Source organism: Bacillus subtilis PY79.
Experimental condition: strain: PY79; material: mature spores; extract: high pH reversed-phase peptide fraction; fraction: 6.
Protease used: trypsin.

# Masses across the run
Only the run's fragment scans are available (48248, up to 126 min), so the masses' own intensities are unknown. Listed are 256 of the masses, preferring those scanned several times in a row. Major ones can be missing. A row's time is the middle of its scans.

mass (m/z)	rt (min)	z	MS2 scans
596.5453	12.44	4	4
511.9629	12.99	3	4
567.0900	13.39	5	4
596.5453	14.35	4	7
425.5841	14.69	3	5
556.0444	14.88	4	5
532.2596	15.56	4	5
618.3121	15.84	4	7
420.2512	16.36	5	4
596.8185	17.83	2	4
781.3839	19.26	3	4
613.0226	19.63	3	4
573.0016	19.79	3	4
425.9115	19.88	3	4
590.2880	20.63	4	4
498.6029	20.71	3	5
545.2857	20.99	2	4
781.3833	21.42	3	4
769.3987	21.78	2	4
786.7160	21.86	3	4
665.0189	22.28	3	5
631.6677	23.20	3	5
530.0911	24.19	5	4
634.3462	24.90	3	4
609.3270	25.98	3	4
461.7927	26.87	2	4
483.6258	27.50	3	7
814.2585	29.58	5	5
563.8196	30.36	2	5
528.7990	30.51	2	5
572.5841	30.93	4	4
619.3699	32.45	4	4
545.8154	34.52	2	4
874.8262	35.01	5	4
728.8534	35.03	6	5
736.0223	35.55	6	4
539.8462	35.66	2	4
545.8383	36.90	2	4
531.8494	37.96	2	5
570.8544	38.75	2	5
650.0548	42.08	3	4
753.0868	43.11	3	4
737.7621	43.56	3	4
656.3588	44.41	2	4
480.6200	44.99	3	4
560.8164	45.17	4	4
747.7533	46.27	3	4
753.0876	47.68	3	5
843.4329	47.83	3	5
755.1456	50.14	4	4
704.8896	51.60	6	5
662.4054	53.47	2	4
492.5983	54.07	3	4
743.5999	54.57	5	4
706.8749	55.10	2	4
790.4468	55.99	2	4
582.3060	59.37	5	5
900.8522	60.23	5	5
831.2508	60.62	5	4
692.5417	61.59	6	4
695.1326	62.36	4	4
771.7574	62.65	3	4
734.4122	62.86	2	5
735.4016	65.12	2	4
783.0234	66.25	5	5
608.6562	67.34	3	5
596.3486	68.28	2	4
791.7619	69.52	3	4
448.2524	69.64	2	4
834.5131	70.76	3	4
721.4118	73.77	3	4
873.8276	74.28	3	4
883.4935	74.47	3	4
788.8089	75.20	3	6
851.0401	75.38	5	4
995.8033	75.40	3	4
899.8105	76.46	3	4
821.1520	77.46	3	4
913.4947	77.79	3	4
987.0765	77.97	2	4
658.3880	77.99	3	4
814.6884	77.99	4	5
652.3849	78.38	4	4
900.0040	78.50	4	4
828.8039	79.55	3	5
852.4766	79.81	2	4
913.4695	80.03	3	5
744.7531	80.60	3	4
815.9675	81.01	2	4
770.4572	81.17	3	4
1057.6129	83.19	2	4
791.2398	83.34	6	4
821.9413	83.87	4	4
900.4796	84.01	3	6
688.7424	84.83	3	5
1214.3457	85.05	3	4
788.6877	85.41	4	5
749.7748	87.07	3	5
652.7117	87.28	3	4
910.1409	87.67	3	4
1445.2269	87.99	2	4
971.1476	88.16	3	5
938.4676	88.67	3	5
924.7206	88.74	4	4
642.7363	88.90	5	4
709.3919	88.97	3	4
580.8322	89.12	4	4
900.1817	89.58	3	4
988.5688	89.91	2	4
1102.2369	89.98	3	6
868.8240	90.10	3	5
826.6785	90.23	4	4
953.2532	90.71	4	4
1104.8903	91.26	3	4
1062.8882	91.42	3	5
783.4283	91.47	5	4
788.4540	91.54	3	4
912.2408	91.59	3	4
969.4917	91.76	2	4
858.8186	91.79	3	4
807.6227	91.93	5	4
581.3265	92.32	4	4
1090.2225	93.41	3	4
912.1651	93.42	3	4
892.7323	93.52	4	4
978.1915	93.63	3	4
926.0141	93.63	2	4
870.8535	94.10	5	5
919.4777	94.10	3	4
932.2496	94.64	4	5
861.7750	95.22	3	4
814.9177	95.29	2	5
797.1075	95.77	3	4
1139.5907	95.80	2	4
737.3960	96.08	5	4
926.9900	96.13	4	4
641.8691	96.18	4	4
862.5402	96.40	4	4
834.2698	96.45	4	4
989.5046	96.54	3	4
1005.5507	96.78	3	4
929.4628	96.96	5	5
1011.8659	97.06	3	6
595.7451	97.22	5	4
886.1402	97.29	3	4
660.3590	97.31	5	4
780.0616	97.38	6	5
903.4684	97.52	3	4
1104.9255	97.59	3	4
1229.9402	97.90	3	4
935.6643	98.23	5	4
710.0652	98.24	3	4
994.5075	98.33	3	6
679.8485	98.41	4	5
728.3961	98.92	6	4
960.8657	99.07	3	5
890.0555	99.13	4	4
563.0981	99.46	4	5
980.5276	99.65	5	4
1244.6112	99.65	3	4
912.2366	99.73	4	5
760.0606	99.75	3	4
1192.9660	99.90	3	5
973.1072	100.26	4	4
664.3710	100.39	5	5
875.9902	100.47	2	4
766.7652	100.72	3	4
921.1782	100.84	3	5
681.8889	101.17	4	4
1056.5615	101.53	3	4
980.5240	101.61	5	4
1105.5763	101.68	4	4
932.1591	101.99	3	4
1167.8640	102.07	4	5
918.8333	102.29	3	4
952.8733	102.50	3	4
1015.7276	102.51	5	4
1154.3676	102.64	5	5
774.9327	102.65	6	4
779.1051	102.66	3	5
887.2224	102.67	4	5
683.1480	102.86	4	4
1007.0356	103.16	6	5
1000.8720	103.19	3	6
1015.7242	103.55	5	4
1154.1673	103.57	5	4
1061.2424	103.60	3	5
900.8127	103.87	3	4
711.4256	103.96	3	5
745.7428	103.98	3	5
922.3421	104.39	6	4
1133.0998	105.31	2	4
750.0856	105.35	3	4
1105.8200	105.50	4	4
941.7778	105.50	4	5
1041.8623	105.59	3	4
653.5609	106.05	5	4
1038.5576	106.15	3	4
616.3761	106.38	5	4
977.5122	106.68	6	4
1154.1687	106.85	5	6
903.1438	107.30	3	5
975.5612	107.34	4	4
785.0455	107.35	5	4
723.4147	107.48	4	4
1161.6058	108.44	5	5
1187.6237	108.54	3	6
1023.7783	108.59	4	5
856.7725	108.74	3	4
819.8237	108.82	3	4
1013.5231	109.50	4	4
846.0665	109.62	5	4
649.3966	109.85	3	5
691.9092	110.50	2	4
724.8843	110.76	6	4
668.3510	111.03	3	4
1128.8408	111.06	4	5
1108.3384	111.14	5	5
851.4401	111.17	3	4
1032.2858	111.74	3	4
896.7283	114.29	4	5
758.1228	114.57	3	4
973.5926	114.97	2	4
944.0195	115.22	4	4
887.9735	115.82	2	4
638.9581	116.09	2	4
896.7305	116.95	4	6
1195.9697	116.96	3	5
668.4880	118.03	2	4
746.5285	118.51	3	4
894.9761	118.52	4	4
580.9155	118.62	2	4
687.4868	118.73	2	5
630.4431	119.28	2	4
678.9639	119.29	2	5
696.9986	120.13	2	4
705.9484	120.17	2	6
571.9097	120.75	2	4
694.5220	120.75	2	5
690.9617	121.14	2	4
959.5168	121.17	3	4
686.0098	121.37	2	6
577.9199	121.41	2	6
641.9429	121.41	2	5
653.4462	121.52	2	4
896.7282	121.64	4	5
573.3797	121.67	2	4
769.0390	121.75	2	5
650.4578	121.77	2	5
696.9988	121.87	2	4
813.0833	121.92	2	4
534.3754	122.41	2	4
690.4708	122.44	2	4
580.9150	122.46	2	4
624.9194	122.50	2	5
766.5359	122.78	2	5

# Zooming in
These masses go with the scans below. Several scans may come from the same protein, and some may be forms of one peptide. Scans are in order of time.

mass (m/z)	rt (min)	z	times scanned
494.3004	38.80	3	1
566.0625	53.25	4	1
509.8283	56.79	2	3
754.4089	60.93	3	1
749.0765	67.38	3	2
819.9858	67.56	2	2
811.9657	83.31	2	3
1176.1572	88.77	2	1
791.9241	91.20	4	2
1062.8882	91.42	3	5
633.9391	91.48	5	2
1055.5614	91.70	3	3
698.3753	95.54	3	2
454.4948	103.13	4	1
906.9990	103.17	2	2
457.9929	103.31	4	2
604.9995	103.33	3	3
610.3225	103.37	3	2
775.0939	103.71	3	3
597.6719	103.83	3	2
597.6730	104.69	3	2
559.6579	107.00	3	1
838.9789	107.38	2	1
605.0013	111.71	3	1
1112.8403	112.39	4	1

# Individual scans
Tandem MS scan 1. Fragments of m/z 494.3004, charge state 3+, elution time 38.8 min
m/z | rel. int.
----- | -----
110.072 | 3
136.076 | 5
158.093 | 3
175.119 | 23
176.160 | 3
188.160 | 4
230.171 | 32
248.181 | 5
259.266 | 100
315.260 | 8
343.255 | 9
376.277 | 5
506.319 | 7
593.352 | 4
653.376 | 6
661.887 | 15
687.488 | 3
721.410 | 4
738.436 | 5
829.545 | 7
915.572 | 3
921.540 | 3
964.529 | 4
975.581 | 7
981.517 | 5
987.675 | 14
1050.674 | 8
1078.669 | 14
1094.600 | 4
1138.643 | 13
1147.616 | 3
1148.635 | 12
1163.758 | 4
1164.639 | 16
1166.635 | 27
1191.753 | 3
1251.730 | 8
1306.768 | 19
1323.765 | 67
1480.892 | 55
Assigned peaks:
- 175.12: y1
- 975.58: y6
- 1138.64: y7
- 343.26: b1
- 506.32: b2
- 593.35: b3
- 721.41: b4
- 1078.67: b5
- 1191.75: b6
- 1306.77: b7
- 158.09: y1-NH3
- 315.26: a1
- 1050.67: a5
- 1163.76: a6
- 1480.89: p
- 136.08: imm Y
- 230.17: intact tag
Top candidate: [TMT6plex]-LYSQK[TMT6plex]LDR (confidence 99%)
Source protein: Putative sporulation hydrolase CotR (cotR, O06996)

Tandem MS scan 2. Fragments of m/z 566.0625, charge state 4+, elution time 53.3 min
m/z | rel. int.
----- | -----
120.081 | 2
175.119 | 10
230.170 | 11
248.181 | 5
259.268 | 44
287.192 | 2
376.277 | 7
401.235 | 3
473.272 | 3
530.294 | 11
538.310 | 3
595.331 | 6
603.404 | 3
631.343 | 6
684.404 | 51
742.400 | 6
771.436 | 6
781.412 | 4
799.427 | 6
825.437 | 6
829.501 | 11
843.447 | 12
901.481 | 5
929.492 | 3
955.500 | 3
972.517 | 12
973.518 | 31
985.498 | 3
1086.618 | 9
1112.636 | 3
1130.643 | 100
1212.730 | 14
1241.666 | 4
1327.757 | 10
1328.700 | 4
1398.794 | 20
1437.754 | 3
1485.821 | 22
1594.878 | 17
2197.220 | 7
Assigned peaks:
- 376.28: y1
- 603.40: y3
- 829.50: y5
- 1212.73: y8
- 1327.76: y9
- 1398.79: y10
- 1485.82: y11
- 287.19: b1
- 473.27: b2
- 530.29: b3
- 799.43: b6-CH4SO
- 985.50: b8-CH4SO
- 230.17: intact tag
Top candidate: [TMT6plex]-GWGM[Oxidation]VSADNIRPENLK[TMT6plex] (confidence 90%)
Source protein: Putative sporulation hydrolase CotR (cotR, O06996)

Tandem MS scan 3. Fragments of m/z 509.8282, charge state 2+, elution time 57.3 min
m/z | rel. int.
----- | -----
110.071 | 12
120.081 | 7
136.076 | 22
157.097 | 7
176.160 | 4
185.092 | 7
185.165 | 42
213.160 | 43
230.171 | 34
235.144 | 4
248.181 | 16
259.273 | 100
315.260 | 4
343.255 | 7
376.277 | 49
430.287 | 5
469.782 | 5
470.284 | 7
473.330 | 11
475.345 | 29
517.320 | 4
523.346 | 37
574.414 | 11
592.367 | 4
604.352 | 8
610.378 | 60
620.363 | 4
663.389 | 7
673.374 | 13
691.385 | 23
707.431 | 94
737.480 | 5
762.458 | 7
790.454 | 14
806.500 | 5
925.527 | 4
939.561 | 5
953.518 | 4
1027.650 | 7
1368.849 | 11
Assigned peaks:
- 376.28: y1
- 523.35: y2
- 610.38: y3
- 707.43: y4
- 806.50: y5
- 213.16: b2
- 592.37: y3-H2O
- 185.17: a2
- 157.10: internal PS-CO
- 185.09: internal PS
- 120.08: imm F
- 230.17: intact tag
Top candidate: IVVPSFK[TMT6plex] (confidence 99%)
Source protein: Putative sporulation hydrolase CotR (cotR, O06996)

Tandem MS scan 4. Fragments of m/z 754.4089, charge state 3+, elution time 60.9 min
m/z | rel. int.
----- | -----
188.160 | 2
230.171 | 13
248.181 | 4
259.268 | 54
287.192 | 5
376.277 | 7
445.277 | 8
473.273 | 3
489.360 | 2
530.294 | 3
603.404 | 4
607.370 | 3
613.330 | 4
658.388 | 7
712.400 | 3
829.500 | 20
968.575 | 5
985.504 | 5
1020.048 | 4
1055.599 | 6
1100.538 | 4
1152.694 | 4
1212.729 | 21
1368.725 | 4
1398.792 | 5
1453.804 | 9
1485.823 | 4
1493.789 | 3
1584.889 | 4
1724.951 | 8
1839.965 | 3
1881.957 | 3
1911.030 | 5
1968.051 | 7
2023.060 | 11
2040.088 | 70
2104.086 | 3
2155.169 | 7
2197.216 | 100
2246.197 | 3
Same neutral mass as scan 2, in a different charge state, but 8 min later. The peaks in common include scan 2's b2, b3, y1, y3, y5, y8, y10 and y11.
Assigned peaks:
- 376.28: y1
- 489.36: y2
- 603.40: y3
- 829.50: y5
- 1212.73: y8
- 1398.79: y10
- 1485.82: y11
- 1584.89: y12
- 287.19: b1
- 473.27: b2
- 530.29: b3
- 968.58: y6-NH3
- 1724.95: y14-CH4SO
- 1911.03: y15-CH4SO
- 613.33: b4-CH4SO
- 712.40: b5-CH4SO
- 1368.73: b11-CH4SO
- 445.28: a2
- 230.17: intact tag
Top candidate: [TMT6plex]-GWGM[Oxidation]VSADNIRPENLK[TMT6plex] (confidence 99%)
Source protein: Putative sporulation hydrolase CotR (cotR, O06996)

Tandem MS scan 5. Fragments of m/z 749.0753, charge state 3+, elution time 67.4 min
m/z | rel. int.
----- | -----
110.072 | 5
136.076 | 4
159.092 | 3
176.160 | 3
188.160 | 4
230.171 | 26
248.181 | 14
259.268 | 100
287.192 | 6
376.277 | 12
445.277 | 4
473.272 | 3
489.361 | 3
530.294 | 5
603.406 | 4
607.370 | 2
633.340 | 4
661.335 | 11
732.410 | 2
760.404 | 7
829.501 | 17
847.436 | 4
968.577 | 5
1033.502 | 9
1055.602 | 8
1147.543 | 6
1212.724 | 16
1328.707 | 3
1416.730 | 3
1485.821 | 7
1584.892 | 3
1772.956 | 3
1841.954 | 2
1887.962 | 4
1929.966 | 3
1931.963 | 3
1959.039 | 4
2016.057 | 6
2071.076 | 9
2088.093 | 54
Compared with scan 4, the neutral mass is about 16.00 Da lighter. Recurring here: that scan's b3, y1, y2, y3, y5, y8, y11 and y12.
Assigned peaks:
- 376.28: y1
- 489.36: y2
- 603.41: y3
- 829.50: y5
- 1212.72: y8
- 1485.82: y11
- 1584.89: y12
- 1772.96: y14
- 1959.04: y15
- 287.19: b1
- 473.27: b2
- 530.29: b3
- 661.34: b4
- 760.40: b5
- 847.44: b6
- 1033.50: b8
- 1147.54: b9
- 1416.73: b11
- 968.58: y6-NH3
- 445.28: a2
- 633.34: a4
- 732.41: a5
- 159.09: imm W
- 230.17: intact tag
Top candidate: [TMT6plex]-GWGMVSADNIRPENLK[TMT6plex] (confidence 99%)
Source protein: Putative sporulation hydrolase CotR (cotR, O06996)

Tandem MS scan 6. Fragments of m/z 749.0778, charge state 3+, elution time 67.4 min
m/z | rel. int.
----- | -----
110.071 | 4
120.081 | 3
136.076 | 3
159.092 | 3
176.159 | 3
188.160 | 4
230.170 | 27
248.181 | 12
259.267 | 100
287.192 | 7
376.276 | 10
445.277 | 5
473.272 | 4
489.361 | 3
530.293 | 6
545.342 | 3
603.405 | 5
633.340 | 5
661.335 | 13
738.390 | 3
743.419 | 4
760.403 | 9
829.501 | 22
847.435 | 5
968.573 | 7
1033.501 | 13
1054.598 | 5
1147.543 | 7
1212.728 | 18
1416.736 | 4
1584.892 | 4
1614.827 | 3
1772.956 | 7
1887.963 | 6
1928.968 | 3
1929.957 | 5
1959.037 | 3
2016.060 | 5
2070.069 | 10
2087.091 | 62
The same precursor as scan 5 and at about the same time. The peaks in common include that scan's y1, y2, y3, y5, y8, y12, y14 and y15.
Assigned peaks:
- 376.28: y1
- 489.36: y2
- 603.41: y3
- 829.50: y5
- 1212.73: y8
- 743.42: y11 2+
- 1584.89: y12
- 1772.96: y14
- 1959.04: y15
- 287.19: b1
- 473.27: b2
- 530.29: b3
- 661.34: b4
- 760.40: b5
- 847.44: b6
- 1033.50: b8
- 1147.54: b9
- 1416.74: b11
- 968.57: y6-NH3
- 445.28: a2
- 633.34: a4
- 159.09: imm W
- 230.17: intact tag
Top candidate: [TMT6plex]-GWGMVSADNIRPENLK[TMT6plex] (confidence 99%)
Source protein: Putative sporulation hydrolase CotR (cotR, O06996)

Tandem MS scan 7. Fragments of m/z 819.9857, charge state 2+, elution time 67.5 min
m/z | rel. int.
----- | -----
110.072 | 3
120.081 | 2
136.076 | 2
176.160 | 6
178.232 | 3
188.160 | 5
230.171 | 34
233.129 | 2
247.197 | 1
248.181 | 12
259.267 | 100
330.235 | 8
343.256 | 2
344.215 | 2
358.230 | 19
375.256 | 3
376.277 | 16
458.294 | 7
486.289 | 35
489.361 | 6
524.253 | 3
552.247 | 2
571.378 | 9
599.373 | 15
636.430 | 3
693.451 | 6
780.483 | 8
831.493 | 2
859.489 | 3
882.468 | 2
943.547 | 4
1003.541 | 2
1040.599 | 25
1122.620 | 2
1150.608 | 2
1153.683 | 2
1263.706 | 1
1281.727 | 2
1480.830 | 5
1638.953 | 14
Assigned peaks:
- 376.28: y1
- 489.36: y2
- 636.43: y3
- 693.45: y4
- 780.48: y5
- 943.55: y6
- 1040.60: y7
- 1153.68: y8
- 358.23: b1
- 486.29: b2
- 599.37: b3
- 859.49: b5
- 1003.54: b7
- 1150.61: b8
- 1263.71: b9
- 330.24: a1
- 458.29: a2
- 571.38: a3
- 831.49: a5
- 1122.62: a8
- 552.25: internal PYSGF
- 120.08: imm F
- 136.08: imm Y
- 230.17: intact tag
Top candidate: [TMT6plex]-QQLPYSGFIK[TMT6plex] (confidence 99%)
Source protein: Putative sporulation hydrolase CotR (cotR, O06996)

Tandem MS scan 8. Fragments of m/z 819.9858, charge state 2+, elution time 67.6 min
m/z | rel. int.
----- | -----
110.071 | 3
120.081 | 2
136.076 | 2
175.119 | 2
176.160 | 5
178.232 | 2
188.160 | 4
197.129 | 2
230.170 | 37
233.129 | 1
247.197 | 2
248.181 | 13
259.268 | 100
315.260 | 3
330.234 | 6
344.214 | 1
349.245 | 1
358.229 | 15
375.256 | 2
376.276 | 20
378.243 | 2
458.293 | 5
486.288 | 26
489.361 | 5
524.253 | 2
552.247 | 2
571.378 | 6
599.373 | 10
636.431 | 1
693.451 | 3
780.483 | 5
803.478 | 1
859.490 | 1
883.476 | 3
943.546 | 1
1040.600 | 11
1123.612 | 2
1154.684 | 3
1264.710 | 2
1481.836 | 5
The same precursor as scan 7 and at about the same time. The peaks in common include that scan's b5, y1, y2, y3, y4, y5, y6 and y7.
Assigned peaks:
- 376.28: y1
- 489.36: y2
- 636.43: y3
- 693.45: y4
- 780.48: y5
- 943.55: y6
- 1040.60: y7
- 358.23: b1
- 486.29: b2
- 599.37: b3
- 859.49: b5
- 1264.71: y9-NH3
- 330.23: a1
- 458.29: a2
- 571.38: a3
- 552.25: internal PYSGF
- 120.08: imm F
- 136.08: imm Y
- 230.17: intact tag
Top candidate: [TMT6plex]-QQLPYSGFIK[TMT6plex] (confidence 99%)
Source protein: Putative sporulation hydrolase CotR (cotR, O06996)

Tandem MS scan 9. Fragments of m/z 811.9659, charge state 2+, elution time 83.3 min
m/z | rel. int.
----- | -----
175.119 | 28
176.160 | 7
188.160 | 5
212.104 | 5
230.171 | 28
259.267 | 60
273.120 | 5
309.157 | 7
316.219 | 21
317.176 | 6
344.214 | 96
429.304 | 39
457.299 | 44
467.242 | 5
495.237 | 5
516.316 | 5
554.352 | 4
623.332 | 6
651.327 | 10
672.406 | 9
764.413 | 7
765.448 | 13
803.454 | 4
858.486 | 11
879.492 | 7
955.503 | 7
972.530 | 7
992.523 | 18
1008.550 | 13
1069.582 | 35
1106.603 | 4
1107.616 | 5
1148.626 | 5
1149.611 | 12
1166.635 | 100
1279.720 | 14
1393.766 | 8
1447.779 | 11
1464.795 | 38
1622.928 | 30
Assigned peaks:
- 175.12: y1
- 516.32: y4
- 672.41: y6
- 858.49: y7
- 972.53: y8
- 1069.58: y9
- 1166.64: y10
- 1279.72: y11
- 344.21: b1
- 457.30: b2
- 554.35: b3
- 765.45: b5
- 1008.55: b7
- 1107.62: b8
- 273.12: y2-NH3
- 955.50: y8-NH3
- 1148.63: y10-H2O
- 1149.61: y10-NH3
- 316.22: a1
- 429.30: a2
- 803.45: p-NH3 2+
- 1622.93: p
- 212.10: internal PN
- 309.16: internal PPN
- 495.24: internal PPNW
- 651.33: internal PPNWGV
- 230.17: intact tag
Top candidate: [TMT6plex]-NLPPNWGVLLDR (confidence 99%)
Source protein: Putative sporulation hydrolase CotR (cotR, O06996)

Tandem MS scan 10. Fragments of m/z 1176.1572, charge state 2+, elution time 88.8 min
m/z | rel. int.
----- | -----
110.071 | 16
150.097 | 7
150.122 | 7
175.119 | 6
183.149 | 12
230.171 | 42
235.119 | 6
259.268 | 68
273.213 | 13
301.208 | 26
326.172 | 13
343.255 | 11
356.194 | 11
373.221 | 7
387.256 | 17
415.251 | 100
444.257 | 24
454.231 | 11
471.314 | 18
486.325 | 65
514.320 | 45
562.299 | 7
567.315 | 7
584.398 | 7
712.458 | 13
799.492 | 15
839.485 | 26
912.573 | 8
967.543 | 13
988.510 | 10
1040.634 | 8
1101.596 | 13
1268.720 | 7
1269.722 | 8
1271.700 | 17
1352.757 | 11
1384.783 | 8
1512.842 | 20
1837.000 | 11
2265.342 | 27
Assigned peaks:
- 175.12: y1
- 373.22: y3
- 444.26: y4
- 988.51: y10
- 1101.60: y11
- 1271.70: y13
- 1384.78: y14
- 1512.84: y15
- 301.21: b1
- 415.25: b2
- 514.32: b3
- 839.49: b6
- 967.54: b7
- 356.19: y3-NH3
- 273.21: a1
- 387.26: a2
- 486.33: a3
- 326.17: internal PLD
- 454.23: internal PLDQ
- 567.32: internal PLDQI
- 230.17: intact tag
Top candidate: [TMT6plex]-ANVPLDQIAVLSIGTGEAPTR (confidence 99%)
Source protein: Putative sporulation hydrolase CotR (cotR, O06996)

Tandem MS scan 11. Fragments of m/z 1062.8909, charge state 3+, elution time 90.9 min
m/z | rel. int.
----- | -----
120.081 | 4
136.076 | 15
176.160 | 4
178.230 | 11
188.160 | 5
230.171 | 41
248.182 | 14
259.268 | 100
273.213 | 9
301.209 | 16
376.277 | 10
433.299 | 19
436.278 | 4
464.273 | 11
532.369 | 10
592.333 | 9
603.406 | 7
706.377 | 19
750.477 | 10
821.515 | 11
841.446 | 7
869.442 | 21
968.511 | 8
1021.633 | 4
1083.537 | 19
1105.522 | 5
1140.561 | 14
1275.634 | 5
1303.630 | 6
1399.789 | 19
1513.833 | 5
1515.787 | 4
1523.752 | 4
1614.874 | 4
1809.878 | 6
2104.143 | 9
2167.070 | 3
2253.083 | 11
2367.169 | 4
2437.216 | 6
Assigned peaks: none
Top candidate: not identified

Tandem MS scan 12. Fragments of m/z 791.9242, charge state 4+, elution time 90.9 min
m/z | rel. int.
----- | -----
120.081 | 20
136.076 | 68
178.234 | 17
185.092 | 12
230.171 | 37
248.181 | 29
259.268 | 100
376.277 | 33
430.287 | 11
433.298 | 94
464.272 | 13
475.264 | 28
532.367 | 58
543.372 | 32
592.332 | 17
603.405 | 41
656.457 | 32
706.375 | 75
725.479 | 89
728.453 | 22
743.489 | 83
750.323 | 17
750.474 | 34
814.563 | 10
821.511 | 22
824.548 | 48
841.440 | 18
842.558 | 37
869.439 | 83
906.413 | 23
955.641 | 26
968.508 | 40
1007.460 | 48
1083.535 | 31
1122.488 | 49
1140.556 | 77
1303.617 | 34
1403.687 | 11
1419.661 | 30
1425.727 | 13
Assigned peaks:
- 376.28: y1
- 433.30: y2
- 532.37: y3
- 603.41: y4
- 750.47: y5
- 821.51: y6
- 464.27: b2
- 592.33: b3
- 706.38: b4
- 869.44: b5
- 968.51: b6
- 1083.54: b7
- 1140.56: b8
- 1303.62: b9
- 841.44: a5
- 185.09: internal PS
- 120.08: imm F
- 136.08: imm Y
- 230.17: intact tag
Top candidate: [TMT6plex]-AYQNYVDGYVVATNPSTASIAFAVGK[TMT6plex] (confidence 99%)
Source protein: Putative sporulation hydrolase CotR (cotR, O06996)

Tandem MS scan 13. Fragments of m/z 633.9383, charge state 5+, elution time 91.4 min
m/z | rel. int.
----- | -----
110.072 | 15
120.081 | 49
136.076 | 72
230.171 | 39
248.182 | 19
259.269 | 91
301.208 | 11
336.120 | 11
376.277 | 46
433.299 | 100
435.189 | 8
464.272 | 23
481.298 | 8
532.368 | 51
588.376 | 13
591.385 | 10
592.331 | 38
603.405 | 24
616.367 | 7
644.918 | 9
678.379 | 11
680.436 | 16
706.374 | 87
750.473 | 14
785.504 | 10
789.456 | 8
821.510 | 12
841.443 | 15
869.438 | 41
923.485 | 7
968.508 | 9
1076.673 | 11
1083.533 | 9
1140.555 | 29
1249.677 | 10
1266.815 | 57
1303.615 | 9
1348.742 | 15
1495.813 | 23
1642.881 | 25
Assigned peaks:
- 376.28: y1
- 433.30: y2
- 532.37: y3
- 603.41: y4
- 750.47: y5
- 821.51: y6
- 301.21: b1
- 464.27: b2
- 592.33: b3
- 706.37: b4
- 869.44: b5
- 968.51: b6
- 1083.53: b7
- 1140.56: b8
- 1303.62: b9
- 678.38: a4
- 841.44: a5
- 336.12: internal DGY
- 435.19: internal YVDG
- 120.08: imm F
- 136.08: imm Y
- 230.17: intact tag
Top candidate: [TMT6plex]-AYQNYVDGYVVATNPSTASIAFAVGK[TMT6plex] at M+1 (confidence 80%) / [TMT6plex]-AYQNYVDGYVVATN[Deamidated]PSTASIAFAVGK[TMT6plex] (confidence 20%)
The extra dalton could be deamidation or an isotope peak.
Source protein: Putative sporulation hydrolase CotR (cotR, O06996)

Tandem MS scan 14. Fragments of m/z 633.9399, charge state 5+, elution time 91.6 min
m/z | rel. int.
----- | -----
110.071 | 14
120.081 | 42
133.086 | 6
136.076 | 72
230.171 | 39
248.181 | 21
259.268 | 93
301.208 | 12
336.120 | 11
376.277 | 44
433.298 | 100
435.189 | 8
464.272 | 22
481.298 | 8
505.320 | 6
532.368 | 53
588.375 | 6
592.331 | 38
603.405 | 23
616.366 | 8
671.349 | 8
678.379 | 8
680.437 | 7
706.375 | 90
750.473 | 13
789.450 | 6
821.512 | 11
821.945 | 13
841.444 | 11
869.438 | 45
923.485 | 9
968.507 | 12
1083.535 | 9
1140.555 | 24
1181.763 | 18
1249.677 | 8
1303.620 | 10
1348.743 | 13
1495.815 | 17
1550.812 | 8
Assigned peaks:
- 376.28: y1
- 433.30: y2
- 532.37: y3
- 603.41: y4
- 750.47: y5
- 821.51: y6
- 301.21: b1
- 464.27: b2
- 592.33: b3
- 706.38: b4
- 869.44: b5
- 968.51: b6
- 1083.54: b7
- 1140.56: b8
- 1303.62: b9
- 678.38: a4
- 841.44: a5
- 336.12: internal DGY
- 435.19: internal YVDG
- 120.08: imm F
- 136.08: imm Y
- 230.17: intact tag
Top candidate: [TMT6plex]-AYQNYVDGYVVATNPSTASIAFAVGK[TMT6plex] at M+1 (confidence 95%)
Source protein: Putative sporulation hydrolase CotR (cotR, O06996)

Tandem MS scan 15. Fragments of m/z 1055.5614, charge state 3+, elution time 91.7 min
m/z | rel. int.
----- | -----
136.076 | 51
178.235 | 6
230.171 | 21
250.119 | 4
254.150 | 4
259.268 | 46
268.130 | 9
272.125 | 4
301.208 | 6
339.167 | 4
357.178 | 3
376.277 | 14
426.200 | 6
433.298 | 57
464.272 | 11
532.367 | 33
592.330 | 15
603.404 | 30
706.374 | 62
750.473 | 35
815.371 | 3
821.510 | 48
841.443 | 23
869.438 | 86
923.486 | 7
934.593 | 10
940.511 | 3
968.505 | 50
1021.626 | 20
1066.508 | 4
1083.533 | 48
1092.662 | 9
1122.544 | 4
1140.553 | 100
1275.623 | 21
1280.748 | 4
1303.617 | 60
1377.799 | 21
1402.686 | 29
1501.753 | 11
The same neutral mass as scan 12, in a different charge state. Recurring here: scan 12's b8, b9, y1, y2, y3, y4, y5 and y6.
Assigned peaks:
- 376.28: y1
- 433.30: y2
- 532.37: y3
- 603.40: y4
- 750.47: y5
- 821.51: y6
- 934.59: y7
- 1021.63: y8
- 1092.66: y9
- 1280.75: y11
- 1377.80: y12
- 301.21: b1
- 464.27: b2
- 592.33: b3
- 706.37: b4
- 869.44: b5
- 968.51: b6
- 1083.53: b7
- 1140.55: b8
- 1303.62: b9
- 1402.69: b10
- 1501.75: b11
- 1066.51: b7-NH3
- 1122.54: b8-H2O
- 841.44: a5
- 940.51: a6
- 1275.62: a9
- 272.13: internal VDG
- 357.18: internal PSTA
- 136.08: imm Y
- 230.17: intact tag
Top candidate: [TMT6plex]-AYQNYVDGYVVATNPSTASIAFAVGK[TMT6plex] (confidence 99%)
Source protein: Putative sporulation hydrolase CotR (cotR, O06996)

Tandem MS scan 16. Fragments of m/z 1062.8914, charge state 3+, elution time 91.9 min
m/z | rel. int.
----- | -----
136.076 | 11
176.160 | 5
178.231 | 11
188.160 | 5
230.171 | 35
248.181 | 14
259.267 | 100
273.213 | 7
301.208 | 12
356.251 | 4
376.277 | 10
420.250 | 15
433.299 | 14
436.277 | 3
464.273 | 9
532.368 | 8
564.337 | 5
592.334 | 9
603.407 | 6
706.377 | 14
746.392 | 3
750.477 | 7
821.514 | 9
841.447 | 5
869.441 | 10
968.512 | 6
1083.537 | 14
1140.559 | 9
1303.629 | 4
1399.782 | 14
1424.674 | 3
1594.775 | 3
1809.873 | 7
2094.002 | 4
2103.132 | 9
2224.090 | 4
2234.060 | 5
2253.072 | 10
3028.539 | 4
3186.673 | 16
Assigned peaks: none
Top candidate: no peptide assigned

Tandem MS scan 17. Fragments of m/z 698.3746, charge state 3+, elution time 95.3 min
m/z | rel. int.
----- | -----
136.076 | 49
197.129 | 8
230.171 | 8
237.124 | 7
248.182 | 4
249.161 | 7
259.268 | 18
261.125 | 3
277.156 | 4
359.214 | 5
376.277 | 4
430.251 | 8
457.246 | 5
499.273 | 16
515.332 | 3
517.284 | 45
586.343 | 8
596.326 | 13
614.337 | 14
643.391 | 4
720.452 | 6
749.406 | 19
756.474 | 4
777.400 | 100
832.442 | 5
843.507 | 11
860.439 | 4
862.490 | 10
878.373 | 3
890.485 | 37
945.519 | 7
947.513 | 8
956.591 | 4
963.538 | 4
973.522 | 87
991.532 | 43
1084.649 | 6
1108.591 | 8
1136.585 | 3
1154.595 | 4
Assigned peaks:
- 515.33: y4
- 643.39: y5
- 756.47: y6
- 843.51: y7
- 956.59: y8
- 1084.65: y10
- 261.13: b2
- 197.13: b2-CH4SO
- 878.37: b9-H2O
Top candidate: IM[Oxidation]TFDGGGTLGALSLQLLNR (confidence 90%)
Source protein: Putative sporulation hydrolase CotR (cotR, O06996)

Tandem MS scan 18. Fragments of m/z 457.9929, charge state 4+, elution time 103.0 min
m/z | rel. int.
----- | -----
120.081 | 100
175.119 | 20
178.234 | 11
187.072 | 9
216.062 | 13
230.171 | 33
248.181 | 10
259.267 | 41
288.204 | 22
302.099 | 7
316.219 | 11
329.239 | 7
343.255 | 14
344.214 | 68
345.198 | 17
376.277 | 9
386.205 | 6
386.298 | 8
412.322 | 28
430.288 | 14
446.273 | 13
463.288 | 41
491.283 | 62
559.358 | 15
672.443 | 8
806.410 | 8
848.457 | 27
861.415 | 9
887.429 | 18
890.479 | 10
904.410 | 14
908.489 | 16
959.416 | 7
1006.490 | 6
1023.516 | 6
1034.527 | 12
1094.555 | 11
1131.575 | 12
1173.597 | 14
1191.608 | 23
Assigned peaks:
- 175.12: y1
- 288.20: y2
- 1023.52: y8
- 1094.56: y9
- 1191.61: y10
- 344.21: b1
- 491.28: b2
- 959.42: b6
- 386.21: y3-NH3
- 1006.49: y8-NH3
- 1173.60: y10-H2O
- 316.22: a1
- 463.29: a2
- 120.08: imm F
- 230.17: intact tag
Top candidate: [TMT6plex]-NFFPADLQLIDLR plus a calcium ion in place of two protons (+37.947 Da), site not determined (confidence 90%)
Source protein: Putative sporulation hydrolase CotR (cotR, O06996)

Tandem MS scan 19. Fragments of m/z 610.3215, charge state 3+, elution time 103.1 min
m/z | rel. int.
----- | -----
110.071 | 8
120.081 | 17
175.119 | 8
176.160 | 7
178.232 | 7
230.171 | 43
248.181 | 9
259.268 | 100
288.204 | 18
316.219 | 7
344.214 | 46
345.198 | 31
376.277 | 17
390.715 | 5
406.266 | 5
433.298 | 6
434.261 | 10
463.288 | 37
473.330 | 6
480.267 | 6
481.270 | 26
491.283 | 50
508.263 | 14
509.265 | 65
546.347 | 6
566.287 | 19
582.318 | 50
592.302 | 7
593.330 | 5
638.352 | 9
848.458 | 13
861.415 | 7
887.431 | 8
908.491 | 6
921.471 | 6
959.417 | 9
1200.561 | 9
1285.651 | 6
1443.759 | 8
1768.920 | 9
The same neutral mass as scan 18, at another charge and at about the same time. Recurring here: scan 18's b1, b2, b6, y1 and y2.
Assigned peaks:
- 175.12: y1
- 288.20: y2
- 344.21: b1
- 491.28: b2
- 638.35: b3
- 959.42: b6
- 1200.56: b8
- 316.22: a1
- 463.29: a2
- 120.08: imm F
- 230.17: intact tag
Top candidate: [TMT6plex]-NFFPADLQLIDLR and a calcium ion in place of two protons (+37.947 Da), position not fixed by the fragments (confidence 90%)
Source protein: Putative sporulation hydrolase CotR (cotR, O06996)

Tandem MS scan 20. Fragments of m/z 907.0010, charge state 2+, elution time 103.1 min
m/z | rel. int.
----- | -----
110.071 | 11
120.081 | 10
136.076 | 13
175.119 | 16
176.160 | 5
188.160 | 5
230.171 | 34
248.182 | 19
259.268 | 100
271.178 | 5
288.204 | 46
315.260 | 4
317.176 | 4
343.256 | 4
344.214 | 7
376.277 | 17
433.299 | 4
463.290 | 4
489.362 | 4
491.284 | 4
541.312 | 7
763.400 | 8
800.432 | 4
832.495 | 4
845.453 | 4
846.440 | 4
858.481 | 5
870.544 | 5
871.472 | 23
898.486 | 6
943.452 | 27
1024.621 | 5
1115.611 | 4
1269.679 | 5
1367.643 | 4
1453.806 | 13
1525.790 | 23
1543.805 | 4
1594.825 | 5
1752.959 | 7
Assigned peaks:
- 175.12: y1
- 288.20: y2
- 870.54: y7
- 344.21: b1
- 491.28: b2
- 943.45: b6
- 1525.79: b11
- 271.18: y2-NH3
- 463.29: a2
- 898.49: p-NH3 2+
- 120.08: imm F
- 230.17: intact tag
Top candidate: [TMT6plex]-NFFPADLQLIDLR + a sodium ion in place of a proton (+21.982 Da) (site open) (confidence 40%)
Source protein: Putative sporulation hydrolase CotR (cotR, O06996), if the peptide is right

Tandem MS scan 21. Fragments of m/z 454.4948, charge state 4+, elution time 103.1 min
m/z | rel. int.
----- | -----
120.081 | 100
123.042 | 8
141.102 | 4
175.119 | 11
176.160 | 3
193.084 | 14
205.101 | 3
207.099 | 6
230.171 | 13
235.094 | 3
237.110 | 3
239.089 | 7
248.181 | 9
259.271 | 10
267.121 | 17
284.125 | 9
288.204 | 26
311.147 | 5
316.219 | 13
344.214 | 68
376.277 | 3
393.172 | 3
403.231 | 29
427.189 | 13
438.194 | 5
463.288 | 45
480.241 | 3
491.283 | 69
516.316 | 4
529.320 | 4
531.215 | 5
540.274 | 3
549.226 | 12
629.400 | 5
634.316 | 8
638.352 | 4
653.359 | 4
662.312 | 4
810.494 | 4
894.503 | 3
Compared with scan 18, the neutral mass is about 13.99 Da lighter. Recurring here: scan 18's b1, b2, y1 and y2.
Assigned peaks:
- 175.12: y1
- 288.20: y2
- 427.19: y3
- 540.27: y4
- 653.36: y5
- 894.50: y7
- 344.21: b1
- 491.28: b2
- 638.35: b3
- 316.22: a1
- 463.29: a2
- 284.13: internal PAD
- 120.08: imm F
- 230.17: intact tag
Top candidate: [TMT6plex]-NFFPADLQLIDLR + an aluminium ion in place of three protons (+23.958 Da) (site open) (confidence 90%)
Source protein: Putative sporulation hydrolase CotR (cotR, O06996)

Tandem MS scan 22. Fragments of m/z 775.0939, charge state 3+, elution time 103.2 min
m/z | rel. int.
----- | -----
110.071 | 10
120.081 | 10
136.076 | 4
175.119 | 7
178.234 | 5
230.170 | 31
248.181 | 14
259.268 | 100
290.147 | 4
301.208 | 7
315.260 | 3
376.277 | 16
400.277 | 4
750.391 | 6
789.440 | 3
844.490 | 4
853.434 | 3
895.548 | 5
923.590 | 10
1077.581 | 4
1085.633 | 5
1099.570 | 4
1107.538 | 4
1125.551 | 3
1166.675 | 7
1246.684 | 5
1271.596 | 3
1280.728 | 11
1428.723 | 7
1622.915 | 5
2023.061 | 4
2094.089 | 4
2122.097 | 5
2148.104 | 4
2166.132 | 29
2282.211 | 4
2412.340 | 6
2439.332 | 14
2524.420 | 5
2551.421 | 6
Assigned peaks:
- 175.12: y1
- 290.15: y2
- 844.49: y7
- 1085.63: y10
- 853.43: b5
- 1125.55: b9
- 789.44: b5-CH4SO
- 1107.54: b9-H2O
- 315.26: a1
- 120.08: imm F
- 230.17: intact tag
Top candidate: [TMT6plex]-IM[Oxidation]TFDGGGTLGALSLQLLN[Deamidated]R (confidence 85%)
Source protein: Putative sporulation hydrolase CotR (cotR, O06996)

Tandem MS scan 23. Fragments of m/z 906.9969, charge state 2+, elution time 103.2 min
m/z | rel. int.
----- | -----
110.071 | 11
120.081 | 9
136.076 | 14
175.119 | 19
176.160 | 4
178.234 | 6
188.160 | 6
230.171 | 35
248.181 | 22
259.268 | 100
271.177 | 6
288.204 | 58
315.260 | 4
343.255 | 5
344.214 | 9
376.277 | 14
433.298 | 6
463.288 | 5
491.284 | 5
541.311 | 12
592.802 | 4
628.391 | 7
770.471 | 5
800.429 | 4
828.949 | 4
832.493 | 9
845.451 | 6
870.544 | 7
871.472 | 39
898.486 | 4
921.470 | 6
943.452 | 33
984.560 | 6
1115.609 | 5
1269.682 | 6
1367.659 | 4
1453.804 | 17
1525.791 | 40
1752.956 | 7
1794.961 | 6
Assigned peaks:
- 175.12: y1
- 288.20: y2
- 870.54: y7
- 344.21: b1
- 491.28: b2
- 943.45: b6
- 1525.79: b11
- 271.18: y2-NH3
- 463.29: a2
- 898.49: p-NH3 2+
- 120.08: imm F
- 230.17: intact tag
Top candidate: [TMT6plex]-NFFPADLQLIDLR plus a sodium ion in place of a proton (+21.982 Da), site not determined (confidence 40%)
Source protein: Putative sporulation hydrolase CotR (cotR, O06996), if the peptide is right

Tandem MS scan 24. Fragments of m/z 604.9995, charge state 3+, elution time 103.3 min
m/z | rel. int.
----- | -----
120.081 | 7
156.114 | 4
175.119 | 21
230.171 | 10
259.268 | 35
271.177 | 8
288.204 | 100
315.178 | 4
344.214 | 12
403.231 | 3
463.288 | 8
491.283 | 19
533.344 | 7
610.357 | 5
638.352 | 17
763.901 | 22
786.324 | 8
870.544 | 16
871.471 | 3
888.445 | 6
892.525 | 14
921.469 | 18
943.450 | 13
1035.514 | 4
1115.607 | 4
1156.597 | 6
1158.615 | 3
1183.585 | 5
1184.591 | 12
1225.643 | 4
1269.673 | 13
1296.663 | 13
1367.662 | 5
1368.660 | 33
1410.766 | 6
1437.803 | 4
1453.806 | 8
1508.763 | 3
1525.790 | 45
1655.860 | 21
Against scan 21, this peptide measures about 1.97 Da lighter. The peaks in common include scan 21's b1, b2, b3, y1 and y2.
Assigned peaks:
- 175.12: y1
- 288.20: y2
- 403.23: y3
- 870.54: y7
- 344.21: b1
- 491.28: b2
- 638.35: b3
- 943.45: b6
- 1184.59: b8
- 1410.77: b10
- 1525.79: b11
- 271.18: y2-NH3
- 1158.62: y10-NH3
- 1508.76: b11-NH3
- 463.29: a2
- 610.36: a3
- 1156.60: a8
- 120.08: imm F
- 230.17: intact tag
Top candidate: [TMT6plex]-NFFPADLQLIDLR with a sodium ion in place of a proton (+21.982 Da); the site is not settled (confidence 90%)
Source protein: Putative sporulation hydrolase CotR (cotR, O06996)

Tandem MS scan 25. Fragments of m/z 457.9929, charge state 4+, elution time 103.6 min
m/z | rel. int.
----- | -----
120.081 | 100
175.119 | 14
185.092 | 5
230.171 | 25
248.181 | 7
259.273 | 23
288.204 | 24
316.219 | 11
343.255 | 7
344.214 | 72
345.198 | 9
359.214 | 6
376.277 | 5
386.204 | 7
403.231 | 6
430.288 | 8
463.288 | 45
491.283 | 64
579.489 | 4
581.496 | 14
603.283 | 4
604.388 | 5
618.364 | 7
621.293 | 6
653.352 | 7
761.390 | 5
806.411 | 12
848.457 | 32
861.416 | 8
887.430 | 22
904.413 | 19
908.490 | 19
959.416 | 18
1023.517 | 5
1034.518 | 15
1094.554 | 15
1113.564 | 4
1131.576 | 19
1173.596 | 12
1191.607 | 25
The same precursor as scan 18. Shared peaks include that scan's b1, b2, b6, y1, y2, y8, y9 and y10.
Assigned peaks:
- 175.12: y1
- 288.20: y2
- 403.23: y3
- 1023.52: y8
- 1094.55: y9
- 1191.61: y10
- 344.21: b1
- 491.28: b2
- 959.42: b6
- 386.20: y3-NH3
- 1173.60: y10-H2O
- 316.22: a1
- 463.29: a2
- 120.08: imm F
- 230.17: intact tag
Top candidate: [TMT6plex]-NFFPADLQLIDLR plus a calcium ion in place of two protons (+37.947 Da), site not determined (confidence 90%)
Source protein: Putative sporulation hydrolase CotR (cotR, O06996)

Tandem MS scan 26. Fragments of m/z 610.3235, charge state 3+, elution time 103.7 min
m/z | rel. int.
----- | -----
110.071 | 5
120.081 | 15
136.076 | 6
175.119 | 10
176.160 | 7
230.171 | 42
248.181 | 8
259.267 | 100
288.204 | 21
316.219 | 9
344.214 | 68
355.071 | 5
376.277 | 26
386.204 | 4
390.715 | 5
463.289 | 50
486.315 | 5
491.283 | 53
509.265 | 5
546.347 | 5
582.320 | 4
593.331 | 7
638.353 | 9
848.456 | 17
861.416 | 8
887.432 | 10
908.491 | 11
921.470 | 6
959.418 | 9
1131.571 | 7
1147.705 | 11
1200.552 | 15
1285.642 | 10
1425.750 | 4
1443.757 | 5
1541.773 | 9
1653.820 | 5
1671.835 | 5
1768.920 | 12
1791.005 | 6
The same precursor as scan 19. A modification may sit on another residue here, which would move the fragments between the two sites. Shared peaks include scan 19's b1, b2, b3, b6, y1 and y2.
Assigned peaks:
- 175.12: y1
- 288.20: y2
- 344.21: b1
- 491.28: b2
- 638.35: b3
- 959.42: b6
- 1541.77: b11
- 386.20: y3-NH3
- 316.22: a1
- 463.29: a2
- 120.08: imm F
- 230.17: intact tag
Top candidate: [TMT6plex]-NFFPADLQLIDLR + a potassium ion in place of a proton (+37.956 Da) (site open) (confidence 90%)
Source protein: Putative sporulation hydrolase CotR (cotR, O06996)

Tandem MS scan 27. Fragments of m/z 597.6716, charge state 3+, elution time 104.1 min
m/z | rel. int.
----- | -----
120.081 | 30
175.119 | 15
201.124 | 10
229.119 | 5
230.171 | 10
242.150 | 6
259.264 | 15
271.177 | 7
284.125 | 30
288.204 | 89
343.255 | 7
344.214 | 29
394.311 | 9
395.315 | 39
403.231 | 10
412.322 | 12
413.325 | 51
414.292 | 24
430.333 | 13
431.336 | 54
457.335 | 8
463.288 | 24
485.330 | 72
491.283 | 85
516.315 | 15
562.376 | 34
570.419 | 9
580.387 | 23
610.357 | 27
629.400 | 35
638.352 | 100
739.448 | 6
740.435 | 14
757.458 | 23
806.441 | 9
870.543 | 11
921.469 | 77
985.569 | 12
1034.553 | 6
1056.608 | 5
Against scan 24, this peptide measures about 21.98 Da lighter. Recurring here: scan 24's b1, b2, b3, y1, y2, y3 and y7. Moved by the same mass: that scan's b6 to 921.47.
Assigned peaks:
- 175.12: y1
- 288.20: y2
- 403.23: y3
- 516.32: y4
- 629.40: y5
- 757.46: y6
- 870.54: y7
- 985.57: y8
- 1056.61: y9
- 344.21: b1
- 491.28: b2
- 638.35: b3
- 806.44: b5
- 921.47: b6
- 1034.55: b7
- 271.18: y2-NH3
- 739.45: y6-H2O
- 740.44: y6-NH3
- 463.29: a2
- 610.36: a3
- 201.12: internal DL-CO
- 229.12: internal DL
- 242.15: internal LQ
- 284.13: internal PAD
- 120.08: imm F
- 230.17: intact tag
Top candidate: [TMT6plex]-NFFPADLQLIDLR (confidence 99%)
Source protein: Putative sporulation hydrolase CotR (cotR, O06996)

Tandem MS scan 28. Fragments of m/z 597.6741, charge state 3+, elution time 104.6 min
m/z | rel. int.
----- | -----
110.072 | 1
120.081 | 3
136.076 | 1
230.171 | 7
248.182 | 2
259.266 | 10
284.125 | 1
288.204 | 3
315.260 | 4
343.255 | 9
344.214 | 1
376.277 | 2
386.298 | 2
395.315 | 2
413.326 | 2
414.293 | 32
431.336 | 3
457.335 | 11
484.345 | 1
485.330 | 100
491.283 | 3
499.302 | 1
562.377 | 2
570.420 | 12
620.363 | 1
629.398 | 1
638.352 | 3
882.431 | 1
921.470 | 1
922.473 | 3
The same precursor as scan 27. Recurring here: scan 27's b1, b2, b3, b6, y2 and y5.
Assigned peaks:
- 288.20: y2
- 629.40: y5
- 344.21: b1
- 491.28: b2
- 638.35: b3
- 921.47: b6
- 120.08: imm F
- 230.17: intact tag
Top candidate: [TMT6plex]-NFFPADLQLIDLR (confidence 90%)
Source protein: Putative sporulation hydrolase CotR (cotR, O06996)

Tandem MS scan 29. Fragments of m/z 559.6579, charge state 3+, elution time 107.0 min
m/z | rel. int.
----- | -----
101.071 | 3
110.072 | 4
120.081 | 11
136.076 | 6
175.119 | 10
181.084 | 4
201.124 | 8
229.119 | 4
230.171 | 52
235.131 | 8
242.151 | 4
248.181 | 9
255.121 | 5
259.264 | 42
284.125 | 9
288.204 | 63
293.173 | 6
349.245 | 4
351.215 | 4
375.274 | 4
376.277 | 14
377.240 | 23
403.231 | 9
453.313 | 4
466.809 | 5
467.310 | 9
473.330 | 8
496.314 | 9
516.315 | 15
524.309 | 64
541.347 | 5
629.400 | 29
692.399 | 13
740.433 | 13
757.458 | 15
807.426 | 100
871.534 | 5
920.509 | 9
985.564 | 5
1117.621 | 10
Compared with scan 27, the neutral mass is about 114.04 Da lighter. Shared peaks include scan 27's y1, y2, y3, y4, y5, y6 and y8. Shifted by that mass: scan 27's b2 to 377.24 (b1 here), b3 to 524.31 (b2 here), b5 to 692.40 (b4 here), b6 to 807.43 (b5 here), b7 to 920.51 (b6 here).
Assigned peaks:
- 175.12: y1
- 288.20: y2
- 403.23: y3
- 516.32: y4
- 629.40: y5
- 757.46: y6
- 985.56: y8
- 377.24: b1
- 524.31: b2
- 692.40: b4
- 807.43: b5
- 920.51: b6
- 740.43: y6-NH3
- 349.25: a1
- 496.31: a2
- 201.12: internal DL-CO
- 229.12: internal DL
- 242.15: internal LQ
- 284.13: internal PAD
- 101.07: imm Q
- 120.08: imm F
- 230.17: intact tag
Top candidate: [TMT6plex]-FFPADLQLIDLR (confidence 99%)
Source protein: Putative sporulation hydrolase CotR (cotR, O06996)

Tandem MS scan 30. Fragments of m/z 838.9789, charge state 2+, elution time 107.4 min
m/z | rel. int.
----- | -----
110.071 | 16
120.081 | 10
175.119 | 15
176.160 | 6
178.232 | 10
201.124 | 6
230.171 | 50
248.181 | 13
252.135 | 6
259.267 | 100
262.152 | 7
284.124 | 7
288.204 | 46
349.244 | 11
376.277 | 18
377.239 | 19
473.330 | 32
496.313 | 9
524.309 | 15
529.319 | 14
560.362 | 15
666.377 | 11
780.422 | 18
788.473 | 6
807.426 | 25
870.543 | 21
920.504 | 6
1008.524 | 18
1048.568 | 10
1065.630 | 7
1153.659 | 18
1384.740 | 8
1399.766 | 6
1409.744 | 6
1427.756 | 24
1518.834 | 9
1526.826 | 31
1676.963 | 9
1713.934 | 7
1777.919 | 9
The same neutral mass as scan 29, in a different charge state and at about the same time. The peaks in common include scan 29's b1, b2, b5, b6, y1 and y2.
Assigned peaks:
- 175.12: y1
- 288.20: y2
- 870.54: y7
- 1153.66: y10
- 377.24: b1
- 524.31: b2
- 807.43: b5
- 920.50: b6
- 1048.57: b7
- 349.24: a1
- 496.31: a2
- 1676.96: p
- 284.12: internal PAD
- 120.08: imm F
- 230.17: intact tag
Top candidate: [TMT6plex]-FFPADLQLIDLR (confidence 99%)
Source protein: Putative sporulation hydrolase CotR (cotR, O06996)

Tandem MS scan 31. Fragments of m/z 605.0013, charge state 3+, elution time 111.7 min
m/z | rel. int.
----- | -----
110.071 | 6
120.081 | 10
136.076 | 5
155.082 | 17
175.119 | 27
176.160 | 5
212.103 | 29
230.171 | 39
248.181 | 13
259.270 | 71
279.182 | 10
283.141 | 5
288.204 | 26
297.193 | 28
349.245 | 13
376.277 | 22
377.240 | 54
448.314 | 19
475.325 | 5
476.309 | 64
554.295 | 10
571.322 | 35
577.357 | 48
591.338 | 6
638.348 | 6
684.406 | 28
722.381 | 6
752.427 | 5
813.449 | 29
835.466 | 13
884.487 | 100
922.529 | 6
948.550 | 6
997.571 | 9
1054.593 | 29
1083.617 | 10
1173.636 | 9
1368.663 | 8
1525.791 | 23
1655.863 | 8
Assigned peaks: none
Top candidate: no confident match

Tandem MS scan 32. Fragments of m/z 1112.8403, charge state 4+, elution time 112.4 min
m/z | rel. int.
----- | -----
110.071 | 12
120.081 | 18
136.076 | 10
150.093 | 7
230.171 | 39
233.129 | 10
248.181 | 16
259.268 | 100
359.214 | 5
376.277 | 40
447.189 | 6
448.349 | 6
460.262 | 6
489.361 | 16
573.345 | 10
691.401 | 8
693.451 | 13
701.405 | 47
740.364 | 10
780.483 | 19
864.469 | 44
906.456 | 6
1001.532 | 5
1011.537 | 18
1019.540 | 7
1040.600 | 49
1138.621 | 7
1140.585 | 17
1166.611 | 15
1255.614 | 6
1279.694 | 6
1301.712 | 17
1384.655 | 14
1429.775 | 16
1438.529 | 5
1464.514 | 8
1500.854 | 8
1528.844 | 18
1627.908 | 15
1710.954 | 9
Assigned peaks:
- 376.28: y1
- 489.36: y2
- 693.45: y4
- 780.48: y5
- 1040.60: y7
- 359.21: b1
- 460.26: b2
- 573.35: b3
- 701.41: b4
- 864.47: b5
- 1011.54: b6
- 1140.59: b7
- 1255.61: b8
- 1384.66: b9
- 120.08: imm F
- 136.08: imm Y
- 230.17: intact tag
Top candidate: [TMT6plex]-ETLQYFEDEILPAFSISRPGGPVFNQQLPYSGFIK[TMT6plex] at M+2 (confidence 50%) / [TMT6plex]-ETLQYFEDEILPAFSISRPGGPVFN[Deamidated]QQLPYSGFIK[TMT6plex] at M+1 (confidence 25%) / [TMT6plex]-ETLQYFEDEILPAFSISRPGGPVFNQ[Deamidated]QLPYSGFIK[TMT6plex] at M+1 (confidence 5%) / [TMT6plex]-ETLQYFEDEILPAFSISRPGGPVFNQQ[Deamidated]LPYSGFIK[TMT6plex] at M+1 (confidence 5%)
The extra dalton could be deamidation or an isotope peak.
Source protein: Putative sporulation hydrolase CotR (cotR, O06996)

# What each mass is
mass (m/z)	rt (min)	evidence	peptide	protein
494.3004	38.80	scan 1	[TMT6plex]-LYSQK[TMT6plex]LDR	cotR
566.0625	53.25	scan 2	[TMT6plex]-GWGM[Oxidation]VSADNIRPENLK[TMT6plex]	cotR
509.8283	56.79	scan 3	IVVPSFK[TMT6plex]	cotR
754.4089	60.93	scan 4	[TMT6plex]-GWGM[Oxidation]VSADNIRPENLK[TMT6plex]	cotR
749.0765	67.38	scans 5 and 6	[TMT6plex]-GWGMVSADNIRPENLK[TMT6plex]	cotR
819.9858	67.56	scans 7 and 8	[TMT6plex]-QQLPYSGFIK[TMT6plex]	cotR
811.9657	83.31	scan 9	[TMT6plex]-NLPPNWGVLLDR	cotR
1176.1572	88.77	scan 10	[TMT6plex]-ANVPLDQIAVLSIGTGEAPTR	cotR
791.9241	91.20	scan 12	[TMT6plex]-AYQNYVDGYVVATNPSTASIAFAVGK[TMT6plex]	cotR
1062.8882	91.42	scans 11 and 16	unassigned	-
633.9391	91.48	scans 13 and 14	[TMT6plex]-AYQNYVDGYVVATNPSTASIAFAVGK[TMT6plex] at M+1	cotR
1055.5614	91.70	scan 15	[TMT6plex]-AYQNYVDGYVVATNPSTASIAFAVGK[TMT6plex]	cotR
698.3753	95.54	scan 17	IM[Oxidation]TFDGGGTLGALSLQLLNR	cotR
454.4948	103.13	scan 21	[TMT6plex]-NFFPADLQLIDLR with an aluminium ion in place of three protons (+23.958 Da); the site is not settled	cotR
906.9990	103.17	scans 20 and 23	[TMT6plex]-NFFPADLQLIDLR plus a sodium ion in place of a proton (+21.982 Da), site not determined (only a guess)	cotR, if the peptide is right
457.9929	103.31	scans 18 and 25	[TMT6plex]-NFFPADLQLIDLR and a calcium ion in place of two protons (+37.947 Da), position not fixed by the fragments	cotR
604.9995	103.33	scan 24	[TMT6plex]-NFFPADLQLIDLR and a sodium ion in place of a proton (+21.982 Da), position not fixed by the fragments	cotR
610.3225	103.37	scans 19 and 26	[TMT6plex]-NFFPADLQLIDLR, carrying a potassium ion in place of a proton (+37.956 Da) at an undetermined site	cotR
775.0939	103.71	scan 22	[TMT6plex]-IM[Oxidation]TFDGGGTLGALSLQLLN[Deamidated]R	cotR
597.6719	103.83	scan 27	[TMT6plex]-NFFPADLQLIDLR	cotR
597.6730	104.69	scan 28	[TMT6plex]-NFFPADLQLIDLR	cotR
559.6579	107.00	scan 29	[TMT6plex]-FFPADLQLIDLR	cotR
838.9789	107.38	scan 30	[TMT6plex]-FFPADLQLIDLR	cotR
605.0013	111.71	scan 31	unassigned	-
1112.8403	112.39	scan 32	[TMT6plex]-ETLQYFEDEILPAFSISRPGGPVFNQQLPYSGFIK[TMT6plex] at M+2 (uncertain)	cotR

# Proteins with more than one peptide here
- Scans 1, 2, 3, 4, 5, 6, 7, 8, 9, 10, 12, 13, 14, 15, 17, 18, 19, 21, 22, 24, 25, 26, 27, 28, 29, 30 and 32: 11 peptides of Putative sporulation hydrolase CotR (cotR, O06996). These scans cover residues 6-25, 61-95, 99-111, 114-128, 163-209 and 216-243 of its 320 residues. Scans 20 and 23 may belong here too.